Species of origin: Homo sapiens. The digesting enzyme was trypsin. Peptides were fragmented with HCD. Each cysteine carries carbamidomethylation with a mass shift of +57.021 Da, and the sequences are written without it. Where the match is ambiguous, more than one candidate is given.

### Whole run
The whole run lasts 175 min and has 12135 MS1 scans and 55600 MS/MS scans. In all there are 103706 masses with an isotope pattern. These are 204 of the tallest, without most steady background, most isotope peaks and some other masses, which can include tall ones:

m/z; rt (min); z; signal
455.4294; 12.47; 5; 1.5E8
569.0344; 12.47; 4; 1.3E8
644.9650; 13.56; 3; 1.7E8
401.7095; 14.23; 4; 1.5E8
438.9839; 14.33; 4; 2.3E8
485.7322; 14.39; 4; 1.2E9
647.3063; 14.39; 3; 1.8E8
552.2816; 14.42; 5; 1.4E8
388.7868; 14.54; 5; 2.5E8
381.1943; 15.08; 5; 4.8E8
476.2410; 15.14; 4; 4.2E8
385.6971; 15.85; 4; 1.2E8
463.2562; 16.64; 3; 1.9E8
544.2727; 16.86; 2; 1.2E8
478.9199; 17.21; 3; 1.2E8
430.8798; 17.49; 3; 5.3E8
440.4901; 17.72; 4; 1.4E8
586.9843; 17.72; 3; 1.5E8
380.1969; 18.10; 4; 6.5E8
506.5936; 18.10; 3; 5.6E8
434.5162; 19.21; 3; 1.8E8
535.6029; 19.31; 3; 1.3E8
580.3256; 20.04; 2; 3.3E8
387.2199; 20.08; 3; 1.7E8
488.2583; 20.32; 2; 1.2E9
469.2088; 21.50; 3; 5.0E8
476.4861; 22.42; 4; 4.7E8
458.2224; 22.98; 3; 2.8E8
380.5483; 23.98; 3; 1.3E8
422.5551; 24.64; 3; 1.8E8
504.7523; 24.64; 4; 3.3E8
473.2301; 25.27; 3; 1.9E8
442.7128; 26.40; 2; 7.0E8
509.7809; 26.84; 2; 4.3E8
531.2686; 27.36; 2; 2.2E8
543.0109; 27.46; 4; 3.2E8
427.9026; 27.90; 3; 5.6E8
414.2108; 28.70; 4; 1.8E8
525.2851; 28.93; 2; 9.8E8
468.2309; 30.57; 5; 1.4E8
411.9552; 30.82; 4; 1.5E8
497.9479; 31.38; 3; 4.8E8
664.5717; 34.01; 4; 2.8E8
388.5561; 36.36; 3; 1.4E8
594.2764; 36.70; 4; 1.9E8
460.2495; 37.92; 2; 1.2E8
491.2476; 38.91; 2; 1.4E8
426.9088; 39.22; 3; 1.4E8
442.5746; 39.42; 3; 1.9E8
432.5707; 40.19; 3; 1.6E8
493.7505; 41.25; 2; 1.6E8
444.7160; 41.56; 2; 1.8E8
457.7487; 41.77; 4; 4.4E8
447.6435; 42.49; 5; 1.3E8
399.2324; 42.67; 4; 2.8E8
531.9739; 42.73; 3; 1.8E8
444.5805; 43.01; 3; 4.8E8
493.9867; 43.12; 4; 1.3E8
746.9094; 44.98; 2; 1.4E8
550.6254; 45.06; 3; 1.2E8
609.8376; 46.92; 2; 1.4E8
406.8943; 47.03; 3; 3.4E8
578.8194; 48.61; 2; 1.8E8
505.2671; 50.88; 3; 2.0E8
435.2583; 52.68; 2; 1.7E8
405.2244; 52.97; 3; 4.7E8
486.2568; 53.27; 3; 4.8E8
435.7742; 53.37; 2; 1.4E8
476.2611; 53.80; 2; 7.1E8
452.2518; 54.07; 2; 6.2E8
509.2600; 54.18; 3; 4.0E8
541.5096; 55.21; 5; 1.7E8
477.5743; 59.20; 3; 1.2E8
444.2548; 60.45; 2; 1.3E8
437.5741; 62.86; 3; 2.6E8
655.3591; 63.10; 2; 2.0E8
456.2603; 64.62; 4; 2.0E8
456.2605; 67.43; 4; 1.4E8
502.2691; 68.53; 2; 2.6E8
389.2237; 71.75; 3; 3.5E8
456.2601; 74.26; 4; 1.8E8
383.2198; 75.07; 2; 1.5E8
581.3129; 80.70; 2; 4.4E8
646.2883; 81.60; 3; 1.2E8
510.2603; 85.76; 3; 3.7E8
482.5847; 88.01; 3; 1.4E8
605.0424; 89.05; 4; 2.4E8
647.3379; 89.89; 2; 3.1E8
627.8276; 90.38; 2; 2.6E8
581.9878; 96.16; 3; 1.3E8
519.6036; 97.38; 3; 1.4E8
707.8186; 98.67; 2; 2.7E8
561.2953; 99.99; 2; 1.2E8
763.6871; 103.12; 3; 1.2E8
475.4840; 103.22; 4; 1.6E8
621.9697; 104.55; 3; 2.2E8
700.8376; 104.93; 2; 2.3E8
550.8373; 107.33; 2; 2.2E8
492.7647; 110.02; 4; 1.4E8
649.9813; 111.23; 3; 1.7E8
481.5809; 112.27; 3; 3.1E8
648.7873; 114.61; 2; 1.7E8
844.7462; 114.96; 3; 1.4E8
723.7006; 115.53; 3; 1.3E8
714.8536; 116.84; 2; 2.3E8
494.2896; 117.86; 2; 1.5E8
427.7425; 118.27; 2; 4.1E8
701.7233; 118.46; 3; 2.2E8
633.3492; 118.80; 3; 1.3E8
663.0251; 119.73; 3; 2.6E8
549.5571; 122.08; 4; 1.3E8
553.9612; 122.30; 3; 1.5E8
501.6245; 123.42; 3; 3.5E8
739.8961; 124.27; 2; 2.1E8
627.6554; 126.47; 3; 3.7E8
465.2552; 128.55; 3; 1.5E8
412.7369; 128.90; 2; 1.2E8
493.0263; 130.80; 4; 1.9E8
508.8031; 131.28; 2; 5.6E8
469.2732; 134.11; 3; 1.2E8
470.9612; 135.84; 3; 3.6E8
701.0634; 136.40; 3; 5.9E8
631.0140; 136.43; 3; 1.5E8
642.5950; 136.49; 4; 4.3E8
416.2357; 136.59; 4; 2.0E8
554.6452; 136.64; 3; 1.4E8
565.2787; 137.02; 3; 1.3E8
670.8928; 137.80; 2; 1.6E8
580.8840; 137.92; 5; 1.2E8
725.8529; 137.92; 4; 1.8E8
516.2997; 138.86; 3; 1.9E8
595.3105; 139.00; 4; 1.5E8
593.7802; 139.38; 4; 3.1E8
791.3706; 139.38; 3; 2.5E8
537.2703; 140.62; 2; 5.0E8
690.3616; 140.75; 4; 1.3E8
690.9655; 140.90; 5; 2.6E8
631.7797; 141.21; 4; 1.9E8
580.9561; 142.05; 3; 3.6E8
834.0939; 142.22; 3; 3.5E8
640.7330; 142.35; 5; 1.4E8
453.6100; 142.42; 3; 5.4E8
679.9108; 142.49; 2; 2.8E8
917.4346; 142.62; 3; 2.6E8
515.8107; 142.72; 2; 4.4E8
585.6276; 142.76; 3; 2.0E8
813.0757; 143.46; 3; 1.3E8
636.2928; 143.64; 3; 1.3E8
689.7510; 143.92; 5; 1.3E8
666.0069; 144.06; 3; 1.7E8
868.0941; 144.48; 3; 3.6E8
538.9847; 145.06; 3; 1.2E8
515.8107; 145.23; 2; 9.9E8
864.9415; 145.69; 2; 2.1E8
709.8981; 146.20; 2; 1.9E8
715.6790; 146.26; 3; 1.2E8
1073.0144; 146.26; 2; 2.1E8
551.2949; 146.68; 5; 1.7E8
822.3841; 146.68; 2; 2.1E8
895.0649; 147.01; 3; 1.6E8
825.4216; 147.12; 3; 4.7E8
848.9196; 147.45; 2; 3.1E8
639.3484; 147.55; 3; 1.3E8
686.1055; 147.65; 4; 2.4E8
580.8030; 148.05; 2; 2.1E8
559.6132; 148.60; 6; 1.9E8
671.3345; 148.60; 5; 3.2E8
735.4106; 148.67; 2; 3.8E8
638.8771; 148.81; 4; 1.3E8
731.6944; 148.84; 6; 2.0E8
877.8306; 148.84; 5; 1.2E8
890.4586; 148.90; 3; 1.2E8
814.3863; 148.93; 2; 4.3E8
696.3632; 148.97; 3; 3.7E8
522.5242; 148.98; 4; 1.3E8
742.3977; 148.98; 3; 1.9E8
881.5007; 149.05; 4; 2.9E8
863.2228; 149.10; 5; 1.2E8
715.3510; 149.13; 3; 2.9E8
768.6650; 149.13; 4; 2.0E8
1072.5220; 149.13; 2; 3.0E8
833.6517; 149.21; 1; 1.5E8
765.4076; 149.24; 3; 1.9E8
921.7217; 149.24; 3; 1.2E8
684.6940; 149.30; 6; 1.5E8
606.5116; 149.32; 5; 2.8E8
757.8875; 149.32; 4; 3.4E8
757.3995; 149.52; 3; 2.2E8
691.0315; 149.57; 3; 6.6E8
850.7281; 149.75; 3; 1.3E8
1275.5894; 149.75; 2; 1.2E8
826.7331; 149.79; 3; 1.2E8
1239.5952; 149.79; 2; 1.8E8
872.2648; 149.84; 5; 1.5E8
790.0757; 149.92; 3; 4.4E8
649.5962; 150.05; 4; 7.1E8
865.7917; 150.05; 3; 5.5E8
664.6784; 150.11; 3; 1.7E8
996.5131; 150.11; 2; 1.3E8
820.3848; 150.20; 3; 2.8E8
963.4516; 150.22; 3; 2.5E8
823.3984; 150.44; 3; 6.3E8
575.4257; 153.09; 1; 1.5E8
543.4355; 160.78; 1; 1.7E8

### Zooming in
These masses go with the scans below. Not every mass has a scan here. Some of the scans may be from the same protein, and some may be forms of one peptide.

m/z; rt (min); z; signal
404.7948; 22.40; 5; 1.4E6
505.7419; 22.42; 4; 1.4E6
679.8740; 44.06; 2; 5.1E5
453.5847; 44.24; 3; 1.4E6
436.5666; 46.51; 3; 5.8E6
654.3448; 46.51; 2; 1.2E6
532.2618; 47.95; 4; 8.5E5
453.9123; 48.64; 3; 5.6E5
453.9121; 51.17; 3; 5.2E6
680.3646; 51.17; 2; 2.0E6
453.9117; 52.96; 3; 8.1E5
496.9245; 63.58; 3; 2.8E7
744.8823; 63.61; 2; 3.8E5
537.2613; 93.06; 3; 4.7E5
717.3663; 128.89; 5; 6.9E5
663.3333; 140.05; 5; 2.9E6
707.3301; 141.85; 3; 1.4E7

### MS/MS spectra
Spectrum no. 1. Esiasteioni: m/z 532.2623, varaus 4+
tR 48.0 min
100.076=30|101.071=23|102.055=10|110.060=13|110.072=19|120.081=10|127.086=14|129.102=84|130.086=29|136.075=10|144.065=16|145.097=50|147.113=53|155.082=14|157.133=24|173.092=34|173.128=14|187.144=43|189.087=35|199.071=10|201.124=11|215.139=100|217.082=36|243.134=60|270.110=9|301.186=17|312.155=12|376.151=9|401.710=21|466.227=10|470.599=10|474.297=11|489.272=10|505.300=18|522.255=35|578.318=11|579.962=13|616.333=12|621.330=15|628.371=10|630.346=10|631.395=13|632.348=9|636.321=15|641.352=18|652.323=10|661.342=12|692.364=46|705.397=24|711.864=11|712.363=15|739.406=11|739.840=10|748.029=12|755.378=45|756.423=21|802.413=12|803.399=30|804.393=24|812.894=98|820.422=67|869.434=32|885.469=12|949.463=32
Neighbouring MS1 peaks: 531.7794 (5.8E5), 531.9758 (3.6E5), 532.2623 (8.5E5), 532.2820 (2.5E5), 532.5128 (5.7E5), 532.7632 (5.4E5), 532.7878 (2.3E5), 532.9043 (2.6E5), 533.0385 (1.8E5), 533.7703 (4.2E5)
Top candidate: ATDTLDSTGRVTEEKPYDK (prob. 0.90)
Peaks accounted for: 102.055 -> immonium E, 129.102 -> y1-H2O, 130.086 -> y1-NH3, 136.075 -> immonium Y, 145.097 -> a2, 147.113 -> y1, 155.082 -> b2-H2O, 173.092 -> b2, 270.110 -> b3-H2O, 376.151 -> internal PYD, 522.255 -> y4, 579.962 -> y15 3+, 661.342 -> y11 2+, 711.864 -> y12 2+, 712.363 -> y12 2+ 13C, 755.378 -> y13 2+, 812.894 -> y14 2+, 869.434 -> y15 2+

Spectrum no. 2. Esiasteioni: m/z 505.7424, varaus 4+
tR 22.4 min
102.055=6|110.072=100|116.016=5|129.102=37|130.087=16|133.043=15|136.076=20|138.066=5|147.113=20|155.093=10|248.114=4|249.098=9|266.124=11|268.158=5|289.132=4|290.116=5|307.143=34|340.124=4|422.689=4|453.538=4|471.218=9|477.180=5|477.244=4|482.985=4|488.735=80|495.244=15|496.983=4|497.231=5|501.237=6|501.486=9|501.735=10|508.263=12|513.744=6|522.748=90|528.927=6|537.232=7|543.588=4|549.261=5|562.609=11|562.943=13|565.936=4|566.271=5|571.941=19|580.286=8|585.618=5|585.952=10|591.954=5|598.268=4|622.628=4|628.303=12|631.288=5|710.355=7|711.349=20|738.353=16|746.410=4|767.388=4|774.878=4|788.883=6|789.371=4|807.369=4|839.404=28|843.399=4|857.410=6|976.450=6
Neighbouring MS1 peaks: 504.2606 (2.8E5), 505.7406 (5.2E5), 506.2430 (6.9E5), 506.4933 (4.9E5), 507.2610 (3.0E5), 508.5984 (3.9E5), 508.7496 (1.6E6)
Top candidate: HQLRYYDHRVDTECK (prob. 0.99)
Peaks accounted for: 102.055 -> immonium E, 110.072 -> immonium H, 129.102 -> y1-H2O, 130.087 -> y1-NH3, 133.043 -> immonium C(cam), 136.076 -> immonium Y, 147.113 -> y1, 248.114 -> b2-H2O, 249.098 -> b2-NH3, 266.124 -> b2, 268.158 -> b4 2+, 289.132 -> y2-H2O, 290.116 -> y2-NH3, 307.143 -> y2, 488.735 -> b7 2+, 495.244 -> b11 3+, 501.237 -> precursor-H2O 4+, 501.486 -> precursor-NH3 4+, 501.735 -> precursor-NH3 4+ 13C, 508.263 -> internal DHRV, 513.744 -> y8-H2O 2+, 522.748 -> y8 2+, 528.927 -> b12 3+, 537.232 -> y4, 571.941 -> b13 3+, 585.618 -> y13 3+, 585.952 -> y13 3+ 13C, 628.303 -> y14 3+, 857.410 -> b13 2+

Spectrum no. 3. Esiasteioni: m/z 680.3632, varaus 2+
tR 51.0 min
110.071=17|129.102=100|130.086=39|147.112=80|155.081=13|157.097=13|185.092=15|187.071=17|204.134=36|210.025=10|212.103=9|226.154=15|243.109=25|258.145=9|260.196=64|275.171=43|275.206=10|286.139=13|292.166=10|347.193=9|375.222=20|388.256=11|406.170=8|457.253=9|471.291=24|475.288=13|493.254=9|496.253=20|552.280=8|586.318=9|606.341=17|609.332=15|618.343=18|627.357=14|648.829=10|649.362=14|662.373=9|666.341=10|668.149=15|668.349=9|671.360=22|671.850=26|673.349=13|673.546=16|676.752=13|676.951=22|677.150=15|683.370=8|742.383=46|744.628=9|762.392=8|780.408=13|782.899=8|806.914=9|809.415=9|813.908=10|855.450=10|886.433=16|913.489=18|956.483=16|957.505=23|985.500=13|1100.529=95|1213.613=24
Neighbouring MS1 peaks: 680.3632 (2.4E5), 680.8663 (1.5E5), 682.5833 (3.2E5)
Top candidate: RAQASLN(deam)SGVDLK (prob. 0.99)
Peaks accounted for: 129.102 -> y1-H2O, 130.086 -> y1-NH3, 147.112 -> y1, 260.196 -> y2, 375.222 -> y3, 493.254 -> b10 2+, 618.343 -> y6, 627.357 -> b6, 671.360 -> precursor-H2O 2+, 671.850 -> precursor-NH3 2+, 742.383 -> b7, 886.433 -> b9, 957.505 -> a10, 985.500 -> b10, 1100.529 -> b11, 1213.613 -> b12

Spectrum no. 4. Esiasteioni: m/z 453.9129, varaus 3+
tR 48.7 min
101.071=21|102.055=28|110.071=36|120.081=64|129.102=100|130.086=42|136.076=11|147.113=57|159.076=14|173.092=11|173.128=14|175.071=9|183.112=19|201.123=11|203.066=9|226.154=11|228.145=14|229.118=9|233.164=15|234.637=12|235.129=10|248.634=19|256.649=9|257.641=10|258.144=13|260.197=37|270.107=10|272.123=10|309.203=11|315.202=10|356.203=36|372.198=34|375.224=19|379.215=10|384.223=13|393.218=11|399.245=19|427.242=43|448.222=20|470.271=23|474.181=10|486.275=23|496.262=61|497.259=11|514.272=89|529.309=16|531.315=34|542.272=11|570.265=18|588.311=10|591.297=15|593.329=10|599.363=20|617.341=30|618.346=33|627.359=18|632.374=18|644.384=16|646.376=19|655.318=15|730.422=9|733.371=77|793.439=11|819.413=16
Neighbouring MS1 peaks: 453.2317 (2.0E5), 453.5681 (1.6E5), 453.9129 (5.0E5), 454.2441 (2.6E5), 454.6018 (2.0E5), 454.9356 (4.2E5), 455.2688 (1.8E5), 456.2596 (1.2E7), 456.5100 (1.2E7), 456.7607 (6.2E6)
Same neutral mass as scan 3, in a different charge state, but 2 min earlier. Shared peaks include that scan's b6, y1, y2, y3 and y6.
Top candidate: RAQASLN(deam)SGVDLK (prob. 0.99)
Peaks accounted for: 101.071 -> immonium Q, 129.102 -> y1-H2O, 130.086 -> y1-NH3, 147.113 -> y1, 159.076 -> internal AS, 173.128 -> internal SL-CO, 175.071 -> internal N(deam)S-CO, 183.112 -> internal SL-H2O, 201.123 -> internal SL, 203.066 -> internal N(deam)S, 228.145 -> b2, 229.118 -> internal LN(deam), 248.634 -> b5-H2O 2+, 257.641 -> b5 2+, 260.197 -> y2, 272.123 -> internal GVD, 356.203 -> b3, 375.224 -> y3, 399.245 -> a4, 427.242 -> b4, 486.275 -> a5, 496.262 -> b5-H2O, 514.272 -> b5, 531.315 -> y5, 599.363 -> a6, 618.346 -> y6, 627.359 -> b6, 733.371 -> y7

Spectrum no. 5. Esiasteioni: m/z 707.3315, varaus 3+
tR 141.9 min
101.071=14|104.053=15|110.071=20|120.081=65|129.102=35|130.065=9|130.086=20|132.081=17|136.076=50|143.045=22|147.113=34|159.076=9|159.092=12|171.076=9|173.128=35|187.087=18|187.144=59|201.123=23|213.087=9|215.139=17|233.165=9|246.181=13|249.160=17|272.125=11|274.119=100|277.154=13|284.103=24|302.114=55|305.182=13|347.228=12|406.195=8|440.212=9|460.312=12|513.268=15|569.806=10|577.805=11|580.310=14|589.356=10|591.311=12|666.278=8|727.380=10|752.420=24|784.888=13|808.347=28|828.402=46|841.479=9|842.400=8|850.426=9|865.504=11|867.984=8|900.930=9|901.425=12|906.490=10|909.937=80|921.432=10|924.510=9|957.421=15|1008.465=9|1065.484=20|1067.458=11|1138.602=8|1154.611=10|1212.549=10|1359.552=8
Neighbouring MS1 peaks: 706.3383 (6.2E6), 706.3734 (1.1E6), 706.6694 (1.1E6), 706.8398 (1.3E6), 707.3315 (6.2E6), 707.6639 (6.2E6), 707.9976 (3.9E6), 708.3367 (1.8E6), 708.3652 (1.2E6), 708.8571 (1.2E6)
Top candidate: DWYSGRSDAGCLYELTVK (prob. 0.99)
Peaks accounted for: 129.102 -> y1-H2O, 130.086 -> y1-NH3, 136.076 -> immonium Y, 147.113 -> y1, 159.092 -> immonium W, 173.128 -> internal TV-CO, 187.144 -> internal LT-CO, 201.123 -> internal TV, 215.139 -> internal LT, 246.181 -> y2, 249.160 -> internal LY-CO, 274.119 -> a2, 277.154 -> internal LY, 284.103 -> b2-H2O, 302.114 -> b2, 347.228 -> y3, 406.195 -> internal LYE, 460.312 -> y4, 513.268 -> y8 2+, 589.356 -> y5, 752.420 -> y6, 784.888 -> y14 2+, 828.402 -> y15 2+, 865.504 -> y7, 900.930 -> y16-H2O 2+, 901.425 -> y16-NH3 2+, 909.937 -> y16 2+

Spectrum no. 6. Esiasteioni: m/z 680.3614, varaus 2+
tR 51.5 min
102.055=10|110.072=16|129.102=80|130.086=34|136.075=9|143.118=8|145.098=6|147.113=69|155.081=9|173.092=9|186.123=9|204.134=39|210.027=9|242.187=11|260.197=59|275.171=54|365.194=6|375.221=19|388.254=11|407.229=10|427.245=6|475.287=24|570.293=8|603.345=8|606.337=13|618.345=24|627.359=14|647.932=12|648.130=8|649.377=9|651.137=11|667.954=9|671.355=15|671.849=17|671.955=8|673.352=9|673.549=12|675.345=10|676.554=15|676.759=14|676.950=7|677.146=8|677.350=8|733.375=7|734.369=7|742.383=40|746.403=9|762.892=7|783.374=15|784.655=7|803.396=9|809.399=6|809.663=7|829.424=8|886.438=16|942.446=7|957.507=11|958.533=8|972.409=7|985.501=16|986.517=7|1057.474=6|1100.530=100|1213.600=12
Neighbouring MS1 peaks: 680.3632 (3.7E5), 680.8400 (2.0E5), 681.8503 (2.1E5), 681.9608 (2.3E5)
The same precursor as scan 3. The peaks in common include that scan's b9, b10, b11, b12, y1, y2, y3 and y6.
Top candidate: RAQASLN(deam)SGVDLK (prob. 0.99)
Peaks accounted for: 129.102 -> y1-H2O, 130.086 -> y1-NH3, 147.113 -> y1, 242.187 -> y2-H2O, 260.197 -> y2, 375.221 -> y3, 427.245 -> b4, 618.345 -> y6, 627.359 -> b6, 671.355 -> precursor-H2O 2+, 671.849 -> precursor-NH3 2+, 733.375 -> y7, 742.383 -> b7, 829.424 -> b8, 886.438 -> b9, 957.507 -> a10, 985.501 -> b10, 986.517 -> y10-H2O, 1100.530 -> b11, 1213.600 -> b12

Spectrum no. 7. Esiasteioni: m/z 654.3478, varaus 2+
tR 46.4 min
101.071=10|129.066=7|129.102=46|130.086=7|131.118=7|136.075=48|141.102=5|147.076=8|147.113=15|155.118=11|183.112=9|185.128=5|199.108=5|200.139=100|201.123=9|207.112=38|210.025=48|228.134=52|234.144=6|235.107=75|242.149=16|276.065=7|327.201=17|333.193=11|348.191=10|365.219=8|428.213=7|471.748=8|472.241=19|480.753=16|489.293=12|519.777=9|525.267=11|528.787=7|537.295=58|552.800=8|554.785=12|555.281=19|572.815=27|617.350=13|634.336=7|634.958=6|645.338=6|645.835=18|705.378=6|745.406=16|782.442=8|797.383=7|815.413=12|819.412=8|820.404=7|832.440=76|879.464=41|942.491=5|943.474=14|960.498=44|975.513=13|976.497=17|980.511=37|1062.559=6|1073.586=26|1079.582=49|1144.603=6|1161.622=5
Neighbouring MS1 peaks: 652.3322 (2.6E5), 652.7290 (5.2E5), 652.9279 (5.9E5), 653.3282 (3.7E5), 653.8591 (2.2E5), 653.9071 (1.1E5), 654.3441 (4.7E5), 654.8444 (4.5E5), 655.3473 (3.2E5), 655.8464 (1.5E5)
Top candidate: YALQSQQRWK (prob. 0.99)
Peaks accounted for: 101.071 -> immonium Q, 129.102 -> y1-H2O, 130.086 -> y1-NH3, 136.075 -> immonium Y, 147.113 -> y1, 185.128 -> internal AL, 207.112 -> a2, 235.107 -> b2, 242.149 -> internal LQ, 333.193 -> y2, 348.191 -> b3, 471.748 -> y7-H2O 2+, 472.241 -> y7-NH3 2+, 480.753 -> y7 2+, 489.293 -> y3, 528.787 -> y8-NH3 2+, 537.295 -> y8 2+, 572.815 -> y9 2+, 617.350 -> y4, 645.338 -> precursor-H2O 2+, 645.835 -> precursor-NH3 2+, 745.406 -> y5, 815.413 -> y6-NH3, 832.440 -> y6, 942.491 -> y7-H2O, 943.474 -> y7-NH3, 960.498 -> y7, 1073.586 -> y8

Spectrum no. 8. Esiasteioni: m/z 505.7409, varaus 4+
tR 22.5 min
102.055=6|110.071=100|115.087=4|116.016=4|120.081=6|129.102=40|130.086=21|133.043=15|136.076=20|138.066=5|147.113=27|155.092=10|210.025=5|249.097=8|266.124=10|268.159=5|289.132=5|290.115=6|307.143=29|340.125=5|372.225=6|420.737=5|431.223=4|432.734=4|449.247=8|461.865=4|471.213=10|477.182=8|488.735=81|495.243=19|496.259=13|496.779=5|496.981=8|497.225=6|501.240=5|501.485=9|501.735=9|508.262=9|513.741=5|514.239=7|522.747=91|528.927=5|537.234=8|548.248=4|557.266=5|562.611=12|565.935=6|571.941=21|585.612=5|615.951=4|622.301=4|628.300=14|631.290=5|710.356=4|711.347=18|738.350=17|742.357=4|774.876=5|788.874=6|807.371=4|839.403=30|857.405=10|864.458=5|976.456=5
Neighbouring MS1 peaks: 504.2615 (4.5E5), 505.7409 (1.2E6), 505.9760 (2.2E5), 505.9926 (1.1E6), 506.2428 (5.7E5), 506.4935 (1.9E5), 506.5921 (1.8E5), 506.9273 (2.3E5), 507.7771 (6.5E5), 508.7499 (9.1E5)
The same precursor as scan 2 and at about the same time. Recurring here: scan 2's b13 2+, b13 3+, y1, y2, y4, y8 2+, y13 3+ and y14 3+.
Top candidate: HQLRYYDHRVDTECK (prob. 0.99)
Peaks accounted for: 102.055 -> immonium E, 110.071 -> immonium H, 129.102 -> y1-H2O, 130.086 -> y1-NH3, 133.043 -> immonium C(cam), 136.076 -> immonium Y, 147.113 -> y1, 249.097 -> b2-NH3, 266.124 -> b2, 268.159 -> b4 2+, 289.132 -> y2-H2O, 290.115 -> y2-NH3, 307.143 -> y2, 431.223 -> b6 2+, 488.735 -> b7 2+, 495.243 -> b11 3+, 501.240 -> precursor-H2O 4+, 501.485 -> precursor-NH3 4+, 501.735 -> precursor-NH3 4+ 13C, 508.262 -> internal DHRV, 513.741 -> y8-H2O 2+, 514.239 -> y8-NH3 2+, 522.747 -> y8 2+, 528.927 -> b12 3+, 537.234 -> y4, 557.266 -> b8 2+, 571.941 -> b13 3+, 585.612 -> y13 3+, 628.300 -> y14 3+, 742.357 -> b11 2+, 857.405 -> b13 2+, 976.456 -> b7

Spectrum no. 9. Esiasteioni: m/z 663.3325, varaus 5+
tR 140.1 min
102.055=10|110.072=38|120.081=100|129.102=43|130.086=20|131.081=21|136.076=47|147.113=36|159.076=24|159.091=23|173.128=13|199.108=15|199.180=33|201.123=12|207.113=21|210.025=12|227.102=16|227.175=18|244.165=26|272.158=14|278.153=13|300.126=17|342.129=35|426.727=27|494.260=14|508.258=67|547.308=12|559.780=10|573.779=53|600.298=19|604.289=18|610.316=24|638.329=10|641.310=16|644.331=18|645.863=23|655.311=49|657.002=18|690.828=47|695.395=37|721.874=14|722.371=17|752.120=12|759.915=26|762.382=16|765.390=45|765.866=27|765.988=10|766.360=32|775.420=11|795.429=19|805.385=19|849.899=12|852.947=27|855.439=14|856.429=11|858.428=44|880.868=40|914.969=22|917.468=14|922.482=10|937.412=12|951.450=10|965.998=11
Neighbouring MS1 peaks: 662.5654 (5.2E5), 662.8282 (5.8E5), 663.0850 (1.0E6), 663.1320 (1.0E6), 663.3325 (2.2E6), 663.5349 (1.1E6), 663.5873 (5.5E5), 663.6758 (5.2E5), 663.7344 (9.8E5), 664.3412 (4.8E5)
Top candidate: RTPVFHNYMYAPEDAEVLRPYSNVSNLK via the M+2 peak (prob. 0.90)
Peaks accounted for: 102.055 -> immonium E, 110.072 -> immonium H, 120.081 -> immonium F, 129.102 -> y1-H2O, 130.086 -> y1-NH3, 136.076 -> immonium Y, 147.113 -> y1, 199.108 -> internal TP, 227.102 -> internal PE, 272.158 -> y5-NH3 2+, 342.129 -> internal PED, 426.727 -> b7 2+, 508.258 -> b8 2+, 573.779 -> b9 2+, 644.331 -> y17 3+, 645.863 -> y11 2+, 655.311 -> b10 2+, 690.828 -> b11 2+, 695.395 -> y12 2+, 722.371 -> y19 3+, 759.915 -> y13 2+, 795.429 -> y14 2+, 852.947 -> y15 2+, 917.468 -> y16 2+, 965.998 -> y17 2+

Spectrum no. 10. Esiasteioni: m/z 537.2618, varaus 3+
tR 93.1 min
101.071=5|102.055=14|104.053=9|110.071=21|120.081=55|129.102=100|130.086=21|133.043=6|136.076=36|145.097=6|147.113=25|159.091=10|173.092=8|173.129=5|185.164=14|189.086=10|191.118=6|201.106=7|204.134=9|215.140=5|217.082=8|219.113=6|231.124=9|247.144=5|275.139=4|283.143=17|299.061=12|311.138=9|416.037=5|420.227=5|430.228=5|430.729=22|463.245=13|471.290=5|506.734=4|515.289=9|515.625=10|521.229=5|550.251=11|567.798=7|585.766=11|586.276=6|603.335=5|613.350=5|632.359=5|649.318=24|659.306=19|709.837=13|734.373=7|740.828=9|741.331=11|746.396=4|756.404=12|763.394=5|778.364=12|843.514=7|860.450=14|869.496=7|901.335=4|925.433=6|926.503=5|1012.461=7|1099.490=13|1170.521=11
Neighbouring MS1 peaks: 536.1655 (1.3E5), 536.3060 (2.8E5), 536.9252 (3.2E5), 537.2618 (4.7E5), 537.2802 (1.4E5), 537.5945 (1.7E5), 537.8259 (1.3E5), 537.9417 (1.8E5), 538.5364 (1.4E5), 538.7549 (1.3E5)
Top candidate: KYFASSFEWCRK via the M+1 peak (prob. 0.99)
Peaks accounted for: 102.055 -> immonium E, 120.081 -> immonium F, 129.102 -> y1-H2O, 130.086 -> y1-NH3, 133.043 -> immonium C(cam), 136.076 -> immonium Y, 147.113 -> y1, 159.091 -> immonium W, 275.139 -> b2-NH3, 463.245 -> y3, 506.734 -> y7 2+, 550.251 -> y8 2+, 585.766 -> y9 2+, 649.318 -> y4, 659.306 -> y10 2+, 740.828 -> y11 2+, 741.331 -> y11 2+ 13C, 778.364 -> y5, 925.433 -> y6, 1012.461 -> y7, 1099.490 -> y8, 1170.521 -> y9

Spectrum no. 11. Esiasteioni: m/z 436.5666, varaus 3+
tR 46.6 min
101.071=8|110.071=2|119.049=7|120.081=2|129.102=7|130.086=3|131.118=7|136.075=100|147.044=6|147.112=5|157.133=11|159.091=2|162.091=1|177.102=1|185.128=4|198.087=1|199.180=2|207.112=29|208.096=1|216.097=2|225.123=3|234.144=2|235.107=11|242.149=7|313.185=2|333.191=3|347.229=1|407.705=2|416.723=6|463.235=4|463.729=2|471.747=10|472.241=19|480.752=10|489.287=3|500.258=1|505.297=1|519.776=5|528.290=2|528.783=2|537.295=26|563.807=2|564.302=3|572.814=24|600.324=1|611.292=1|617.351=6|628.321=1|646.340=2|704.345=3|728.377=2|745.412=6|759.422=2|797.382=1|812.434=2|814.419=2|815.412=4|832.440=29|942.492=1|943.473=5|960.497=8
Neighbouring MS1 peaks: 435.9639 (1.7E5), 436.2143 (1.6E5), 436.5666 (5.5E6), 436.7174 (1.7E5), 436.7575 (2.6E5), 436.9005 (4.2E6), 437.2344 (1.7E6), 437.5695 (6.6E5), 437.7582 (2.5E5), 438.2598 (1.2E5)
Same neutral mass as scan 7, in a different charge state and at about the same time. The peaks in common include that scan's y3, y4, y5, y6, y7, y7 2+, y8 2+ and y9 2+.
Top candidate: YALQSQQRWK (prob. 0.99)
Peaks accounted for: 101.071 -> immonium Q, 129.102 -> y1-H2O, 130.086 -> y1-NH3, 136.075 -> immonium Y, 147.112 -> y1, 157.133 -> internal AL-CO, 159.091 -> immonium W, 185.128 -> internal AL, 198.087 -> internal QS-H2O, 207.112 -> a2, 216.097 -> internal QS, 235.107 -> b2, 242.149 -> internal LQ, 313.185 -> internal ALQ, 333.191 -> y2, 416.723 -> y6 2+, 471.747 -> y7-H2O 2+, 472.241 -> y7-NH3 2+, 480.752 -> y7 2+, 489.287 -> y3, 500.258 -> internal SQQR, 528.290 -> y8-H2O 2+, 528.783 -> y8-NH3 2+, 537.295 -> y8 2+, 563.807 -> y9-H2O 2+, 564.302 -> y9-NH3 2+, 572.814 -> y9 2+, 600.324 -> y4-NH3, 617.351 -> y4, 728.377 -> y5-NH3, 745.412 -> y5, 815.412 -> y6-NH3, 832.440 -> y6, 942.492 -> y7-H2O, 943.473 -> y7-NH3, 960.497 -> y7

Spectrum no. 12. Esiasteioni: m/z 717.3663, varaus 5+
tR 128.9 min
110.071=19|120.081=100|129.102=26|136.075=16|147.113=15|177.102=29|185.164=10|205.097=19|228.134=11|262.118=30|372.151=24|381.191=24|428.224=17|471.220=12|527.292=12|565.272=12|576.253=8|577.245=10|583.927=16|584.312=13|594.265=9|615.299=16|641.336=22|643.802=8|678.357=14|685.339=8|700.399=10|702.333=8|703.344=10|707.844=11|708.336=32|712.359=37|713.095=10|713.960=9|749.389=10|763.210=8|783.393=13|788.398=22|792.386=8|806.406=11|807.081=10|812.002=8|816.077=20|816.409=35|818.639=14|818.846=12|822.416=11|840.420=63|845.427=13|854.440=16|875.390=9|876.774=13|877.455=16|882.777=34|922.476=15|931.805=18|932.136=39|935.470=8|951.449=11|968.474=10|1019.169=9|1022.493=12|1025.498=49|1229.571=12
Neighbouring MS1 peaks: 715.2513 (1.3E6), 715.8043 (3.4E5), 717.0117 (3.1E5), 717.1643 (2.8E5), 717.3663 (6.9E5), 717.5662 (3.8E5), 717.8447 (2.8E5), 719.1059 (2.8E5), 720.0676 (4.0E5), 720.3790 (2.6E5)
Top candidate: SRSFSLASSSNSPISQRRPSQNAISFFNVGHSK via the M+2 peak (prob. 0.85) / another sequence or form (prob. 0.15)
Peaks accounted for: 110.071 -> immonium H, 120.081 -> immonium F, 129.102 -> y1-H2O, 147.113 -> y1, 177.102 -> y3-H2O 2+, 428.224 -> y4, 527.292 -> y5, 565.272 -> b5, 641.336 -> y6, 678.357 -> b6, 749.389 -> b7, 788.398 -> y7, 792.386 -> b22 3+, 816.077 -> b23 3+, 816.409 -> b23 3+ 13C, 882.777 -> b25 3+, 931.805 -> b26 3+, 932.136 -> b26 3+ 13C, 935.470 -> y8, 968.474 -> y27 3+, 1022.493 -> y9

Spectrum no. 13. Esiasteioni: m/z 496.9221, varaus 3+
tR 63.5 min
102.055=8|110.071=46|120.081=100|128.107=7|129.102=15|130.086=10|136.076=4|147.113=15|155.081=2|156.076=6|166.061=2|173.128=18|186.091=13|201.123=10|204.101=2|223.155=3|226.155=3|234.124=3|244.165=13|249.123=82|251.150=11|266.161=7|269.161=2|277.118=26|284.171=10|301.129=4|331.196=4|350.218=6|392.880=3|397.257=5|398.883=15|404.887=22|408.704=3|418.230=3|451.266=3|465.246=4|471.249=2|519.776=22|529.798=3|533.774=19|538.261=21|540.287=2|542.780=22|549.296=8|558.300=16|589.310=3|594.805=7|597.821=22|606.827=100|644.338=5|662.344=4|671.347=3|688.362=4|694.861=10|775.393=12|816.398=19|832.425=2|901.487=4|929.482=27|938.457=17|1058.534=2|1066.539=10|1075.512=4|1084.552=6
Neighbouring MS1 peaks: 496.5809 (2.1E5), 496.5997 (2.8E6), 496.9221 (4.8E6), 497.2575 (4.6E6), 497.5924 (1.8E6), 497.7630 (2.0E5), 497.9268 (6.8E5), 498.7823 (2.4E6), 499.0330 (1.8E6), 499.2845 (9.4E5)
Top candidate: FEPGTQRFELHK (prob. 0.99)
Peaks accounted for: 102.055 -> immonium E, 110.071 -> immonium H, 120.081 -> immonium F, 129.102 -> y1-H2O, 130.086 -> y1-NH3, 147.113 -> y1, 155.081 -> internal PG, 223.155 -> internal LH-CO, 249.123 -> a2, 251.150 -> internal LH, 266.161 -> y2-H2O, 277.118 -> b2, 284.171 -> y2, 397.257 -> y3, 404.887 -> y10 3+, 408.704 -> b7 2+, 540.287 -> internal PGTQR, 549.296 -> y9-H2O 2+, 558.300 -> y9 2+, 597.821 -> y10-H2O 2+, 606.827 -> y10 2+, 662.344 -> y11-H2O 2+, 671.347 -> y11 2+, 816.398 -> b7
Another precursor seems to contribute: VTVLHYSGNVSSPK (3+, m/z 496.60): 201.123 -> b2, 244.165 -> y2, 331.196 -> y3, 418.230 -> y4, 688.362 -> y7, 775.393 -> y8, 938.457 -> y9, 1075.512 -> y10

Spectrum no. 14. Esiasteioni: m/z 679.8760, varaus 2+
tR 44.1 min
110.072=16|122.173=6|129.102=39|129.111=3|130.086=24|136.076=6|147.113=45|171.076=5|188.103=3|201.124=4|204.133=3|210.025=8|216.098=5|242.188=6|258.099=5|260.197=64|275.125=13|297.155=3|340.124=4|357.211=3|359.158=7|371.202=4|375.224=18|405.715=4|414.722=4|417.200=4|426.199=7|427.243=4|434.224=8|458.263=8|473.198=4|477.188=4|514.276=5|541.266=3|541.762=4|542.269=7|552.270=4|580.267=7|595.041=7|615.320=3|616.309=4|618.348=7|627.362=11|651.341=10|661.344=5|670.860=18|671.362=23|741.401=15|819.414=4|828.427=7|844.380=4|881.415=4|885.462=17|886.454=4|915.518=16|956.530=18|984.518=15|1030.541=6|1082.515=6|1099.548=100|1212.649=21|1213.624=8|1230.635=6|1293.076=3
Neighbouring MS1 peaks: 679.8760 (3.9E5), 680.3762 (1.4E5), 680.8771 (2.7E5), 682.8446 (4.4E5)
Relative to scan 6, the neutral mass is about 0.97 Da lighter. The peaks in common include scan 6's b4, b6, y1, y2, y3 and y6. Shifted by that mass: scan 6's b7 to 741.401, b9 to 885.462, b10 to 984.518, b11 to 1099.548, b12 to 1212.649.
Top candidate: RAQASLNSGVDLK (prob. 0.99)
Peaks accounted for: 129.102 -> y1-H2O, 129.111 -> a1, 130.086 -> y1-NH3, 147.113 -> y1, 201.124 -> internal SL, 242.188 -> y2-H2O, 260.197 -> y2, 357.211 -> y3-H2O, 359.158 -> internal SGVD, 371.202 -> b7 2+, 375.224 -> y3, 405.715 -> b8-H2O 2+, 414.722 -> b8 2+, 427.243 -> b4, 434.224 -> b9-H2O 2+, 514.276 -> b5, 541.266 -> b11-H2O 2+, 541.762 -> b11-NH3 2+, 618.348 -> y6, 627.362 -> b6, 670.860 -> precursor-H2O 2+, 671.362 -> precursor-NH3 2+, 741.401 -> b7, 828.427 -> b8, 885.462 -> b9, 956.530 -> a10, 984.518 -> b10, 1082.515 -> b11-NH3, 1099.548 -> b11, 1212.649 -> b12

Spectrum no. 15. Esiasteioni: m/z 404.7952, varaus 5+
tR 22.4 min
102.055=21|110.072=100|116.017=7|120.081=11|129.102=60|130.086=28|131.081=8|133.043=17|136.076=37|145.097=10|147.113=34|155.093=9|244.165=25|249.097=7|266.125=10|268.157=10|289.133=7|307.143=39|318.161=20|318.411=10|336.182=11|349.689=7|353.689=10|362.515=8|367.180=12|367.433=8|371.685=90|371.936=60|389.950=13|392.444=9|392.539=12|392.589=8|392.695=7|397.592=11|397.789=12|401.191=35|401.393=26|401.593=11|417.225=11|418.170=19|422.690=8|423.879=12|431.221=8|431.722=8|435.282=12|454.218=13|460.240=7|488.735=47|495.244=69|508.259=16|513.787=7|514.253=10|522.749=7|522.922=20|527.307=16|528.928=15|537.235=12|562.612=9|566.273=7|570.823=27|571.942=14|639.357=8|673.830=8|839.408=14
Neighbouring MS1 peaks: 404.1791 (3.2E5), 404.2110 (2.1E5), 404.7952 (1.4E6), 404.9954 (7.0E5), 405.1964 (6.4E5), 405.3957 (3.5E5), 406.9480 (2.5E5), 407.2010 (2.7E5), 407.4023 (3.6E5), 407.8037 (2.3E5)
The same neutral mass as scan 2, in a different charge state and at about the same time. Shared peaks include scan 2's b7 2+, b11 3+, b12 3+, b13 3+, y1, y2, y4 and y8 2+.
Top candidate: HQLRYYDHRVDTECK (prob. 0.99)
Peaks accounted for: 102.055 -> immonium E, 110.072 -> immonium H, 129.102 -> y1-H2O, 130.086 -> y1-NH3, 133.043 -> immonium C(cam), 136.076 -> immonium Y, 147.113 -> y1, 249.097 -> b2-NH3, 266.125 -> b2, 268.157 -> b4 2+, 289.133 -> y2-H2O, 307.143 -> y2, 349.689 -> b5 2+, 401.191 -> precursor-H2O 5+, 401.393 -> precursor-NH3 5+, 401.593 -> precursor-NH3 5+ 13C, 418.170 -> y3-H2O, 423.879 -> b9 3+, 431.221 -> b6 2+, 431.722 -> b6 2+ 13C, 454.218 -> y7 2+, 488.735 -> b7 2+, 495.244 -> b11 3+, 508.259 -> internal DHRV, 522.749 -> y8 2+, 528.928 -> b12 3+, 537.235 -> y4, 571.942 -> b13 3+

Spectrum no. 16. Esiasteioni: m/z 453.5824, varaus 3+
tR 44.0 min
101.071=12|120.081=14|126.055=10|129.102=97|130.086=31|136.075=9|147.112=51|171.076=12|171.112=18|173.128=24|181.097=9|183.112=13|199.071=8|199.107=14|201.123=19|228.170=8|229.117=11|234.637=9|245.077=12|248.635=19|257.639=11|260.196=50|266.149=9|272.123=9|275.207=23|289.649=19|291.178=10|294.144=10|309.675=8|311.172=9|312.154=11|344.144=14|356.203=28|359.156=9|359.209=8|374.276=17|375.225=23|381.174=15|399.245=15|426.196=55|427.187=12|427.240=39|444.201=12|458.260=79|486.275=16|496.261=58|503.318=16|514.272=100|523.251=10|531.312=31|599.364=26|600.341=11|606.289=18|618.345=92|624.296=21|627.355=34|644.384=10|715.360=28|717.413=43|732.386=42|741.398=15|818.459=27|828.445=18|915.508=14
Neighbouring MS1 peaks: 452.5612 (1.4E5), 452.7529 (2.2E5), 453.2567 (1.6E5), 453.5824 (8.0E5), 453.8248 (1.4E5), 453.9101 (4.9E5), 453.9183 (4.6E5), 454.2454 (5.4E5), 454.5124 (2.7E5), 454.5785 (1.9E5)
The same neutral mass as scan 14, at another charge and at about the same time. Recurring here: scan 14's b4, b5, b6, b7, y1, y2, y3 and y6.
Top candidate: RAQASLNSGVDLK (prob. 0.99)
Peaks accounted for: 101.071 -> immonium Q, 129.102 -> y1-H2O, 130.086 -> y1-NH3, 147.112 -> y1, 173.128 -> internal SL-CO, 183.112 -> internal SL-H2O, 201.123 -> internal SL, 229.117 -> internal DL, 248.635 -> b5-H2O 2+, 257.639 -> b5 2+, 260.196 -> y2, 272.123 -> internal GVD, 309.675 -> y6 2+, 356.203 -> b3, 359.156 -> internal SGVD, 375.225 -> y3, 399.245 -> a4, 427.240 -> b4, 486.275 -> a5, 496.261 -> b5-H2O, 514.272 -> b5, 531.312 -> y5, 599.364 -> a6, 618.345 -> y6, 627.355 -> b6, 715.360 -> y7-NH3, 732.386 -> y7, 741.398 -> b7
Another precursor seems to contribute: QSLDPTVDEVKK (3+, m/z 453.58): 275.207 -> y2, 374.276 -> y3, 503.318 -> y4, 717.413 -> y6, 818.459 -> y7, 915.508 -> y8

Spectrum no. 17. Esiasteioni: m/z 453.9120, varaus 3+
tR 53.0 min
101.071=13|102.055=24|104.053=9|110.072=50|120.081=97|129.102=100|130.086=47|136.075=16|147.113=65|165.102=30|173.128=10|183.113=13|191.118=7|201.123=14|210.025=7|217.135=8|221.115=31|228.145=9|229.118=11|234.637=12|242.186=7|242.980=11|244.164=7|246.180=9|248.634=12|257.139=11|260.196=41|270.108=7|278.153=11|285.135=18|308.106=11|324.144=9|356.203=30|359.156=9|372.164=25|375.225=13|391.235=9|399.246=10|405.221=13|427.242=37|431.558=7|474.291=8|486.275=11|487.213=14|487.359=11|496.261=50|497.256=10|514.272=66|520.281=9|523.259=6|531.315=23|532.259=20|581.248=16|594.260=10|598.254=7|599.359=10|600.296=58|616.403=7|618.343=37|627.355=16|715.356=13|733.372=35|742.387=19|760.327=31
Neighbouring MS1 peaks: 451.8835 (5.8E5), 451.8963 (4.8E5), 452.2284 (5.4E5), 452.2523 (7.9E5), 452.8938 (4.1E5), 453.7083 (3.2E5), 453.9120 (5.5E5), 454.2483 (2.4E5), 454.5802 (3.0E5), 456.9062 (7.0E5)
Same neutral mass as scan 3, at another charge, but 2 min later. Shared peaks include scan 3's b6, b7, y1, y2, y3 and y6.
Top candidate: RAQASLN(deam)SGVDLK (prob. 0.99)
Peaks accounted for: 101.071 -> immonium Q, 129.102 -> y1-H2O, 130.086 -> y1-NH3, 147.113 -> y1, 228.145 -> b2, 242.186 -> y2-H2O, 248.634 -> b5-H2O 2+, 260.196 -> y2, 356.203 -> b3, 359.156 -> internal N(deam)SGV, 375.225 -> y3, 399.246 -> a4, 427.242 -> b4, 474.291 -> y4, 486.275 -> a5, 496.261 -> b5-H2O, 514.272 -> b5, 531.315 -> y5, 599.359 -> a6, 618.343 -> y6, 627.355 -> b6, 715.356 -> y7-H2O, 733.372 -> y7, 742.387 -> b7

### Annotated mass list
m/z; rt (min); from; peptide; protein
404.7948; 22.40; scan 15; HQLRYYDHRVDTECK; SBF1
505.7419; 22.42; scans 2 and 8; HQLRYYDHRVDTECK; SBF1
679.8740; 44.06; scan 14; RAQASLNSGVDLK; MOB3B
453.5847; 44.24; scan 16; RAQASLNSGVDLK; MOB3B
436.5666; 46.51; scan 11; YALQSQQRWK; ACAA2
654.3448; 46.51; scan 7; YALQSQQRWK; ACAA2
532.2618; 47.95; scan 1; ATDTLDSTGRVTEEKPYDK; TRUB1
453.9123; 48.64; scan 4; RAQASLN(deam)SGVDLK; MOB3B
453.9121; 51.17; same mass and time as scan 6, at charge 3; RAQASLN(deam)SGVDLK; MOB3B
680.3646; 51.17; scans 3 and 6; RAQASLN(deam)SGVDLK; MOB3B
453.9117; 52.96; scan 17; RAQASLN(deam)SGVDLK; MOB3B
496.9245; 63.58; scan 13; FEPGTQRFELHK; MOB3B (or a close relative)
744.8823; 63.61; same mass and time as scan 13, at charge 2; FEPGTQRFELHK; MOB3B (or a close relative)
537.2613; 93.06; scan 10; KYFASSFEWCRK via the M+1 peak; FBXO2
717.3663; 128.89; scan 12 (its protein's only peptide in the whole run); SRSFSLASSSNSPISQRRPSQNAISFFNVGHSK via the M+2 peak; OSBPL11 (rests on one peptide)
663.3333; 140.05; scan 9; RTPVFHNYMYAPEDAEVLRPYSNVSNLK via the M+2 peak; SBF1
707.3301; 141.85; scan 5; DWYSGRSDAGCLYELTVK; FBXO2

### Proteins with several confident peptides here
- Scans 2, 8, 9 and 15: 2 peptides of Myotubularin-related protein 5 (SBF1, O95248). These scans cover residues 1564-1591 and 1791-1805 of its 1868 residues.
- Scans 3, 4, 6, 13, 14, 16 and 17: 2 peptides of MOB kinase activator 3B (MOB3B, Q86TA1). These scans cover residues 21-45 of its 216 residues. 1 of the peptides could also come from a close relative.
- Scans 5 and 10: 2 peptides of F-box only protein 2 (FBXO2, Q9UK22). These scans cover residues 167-178 and 205-222 of its 296 residues.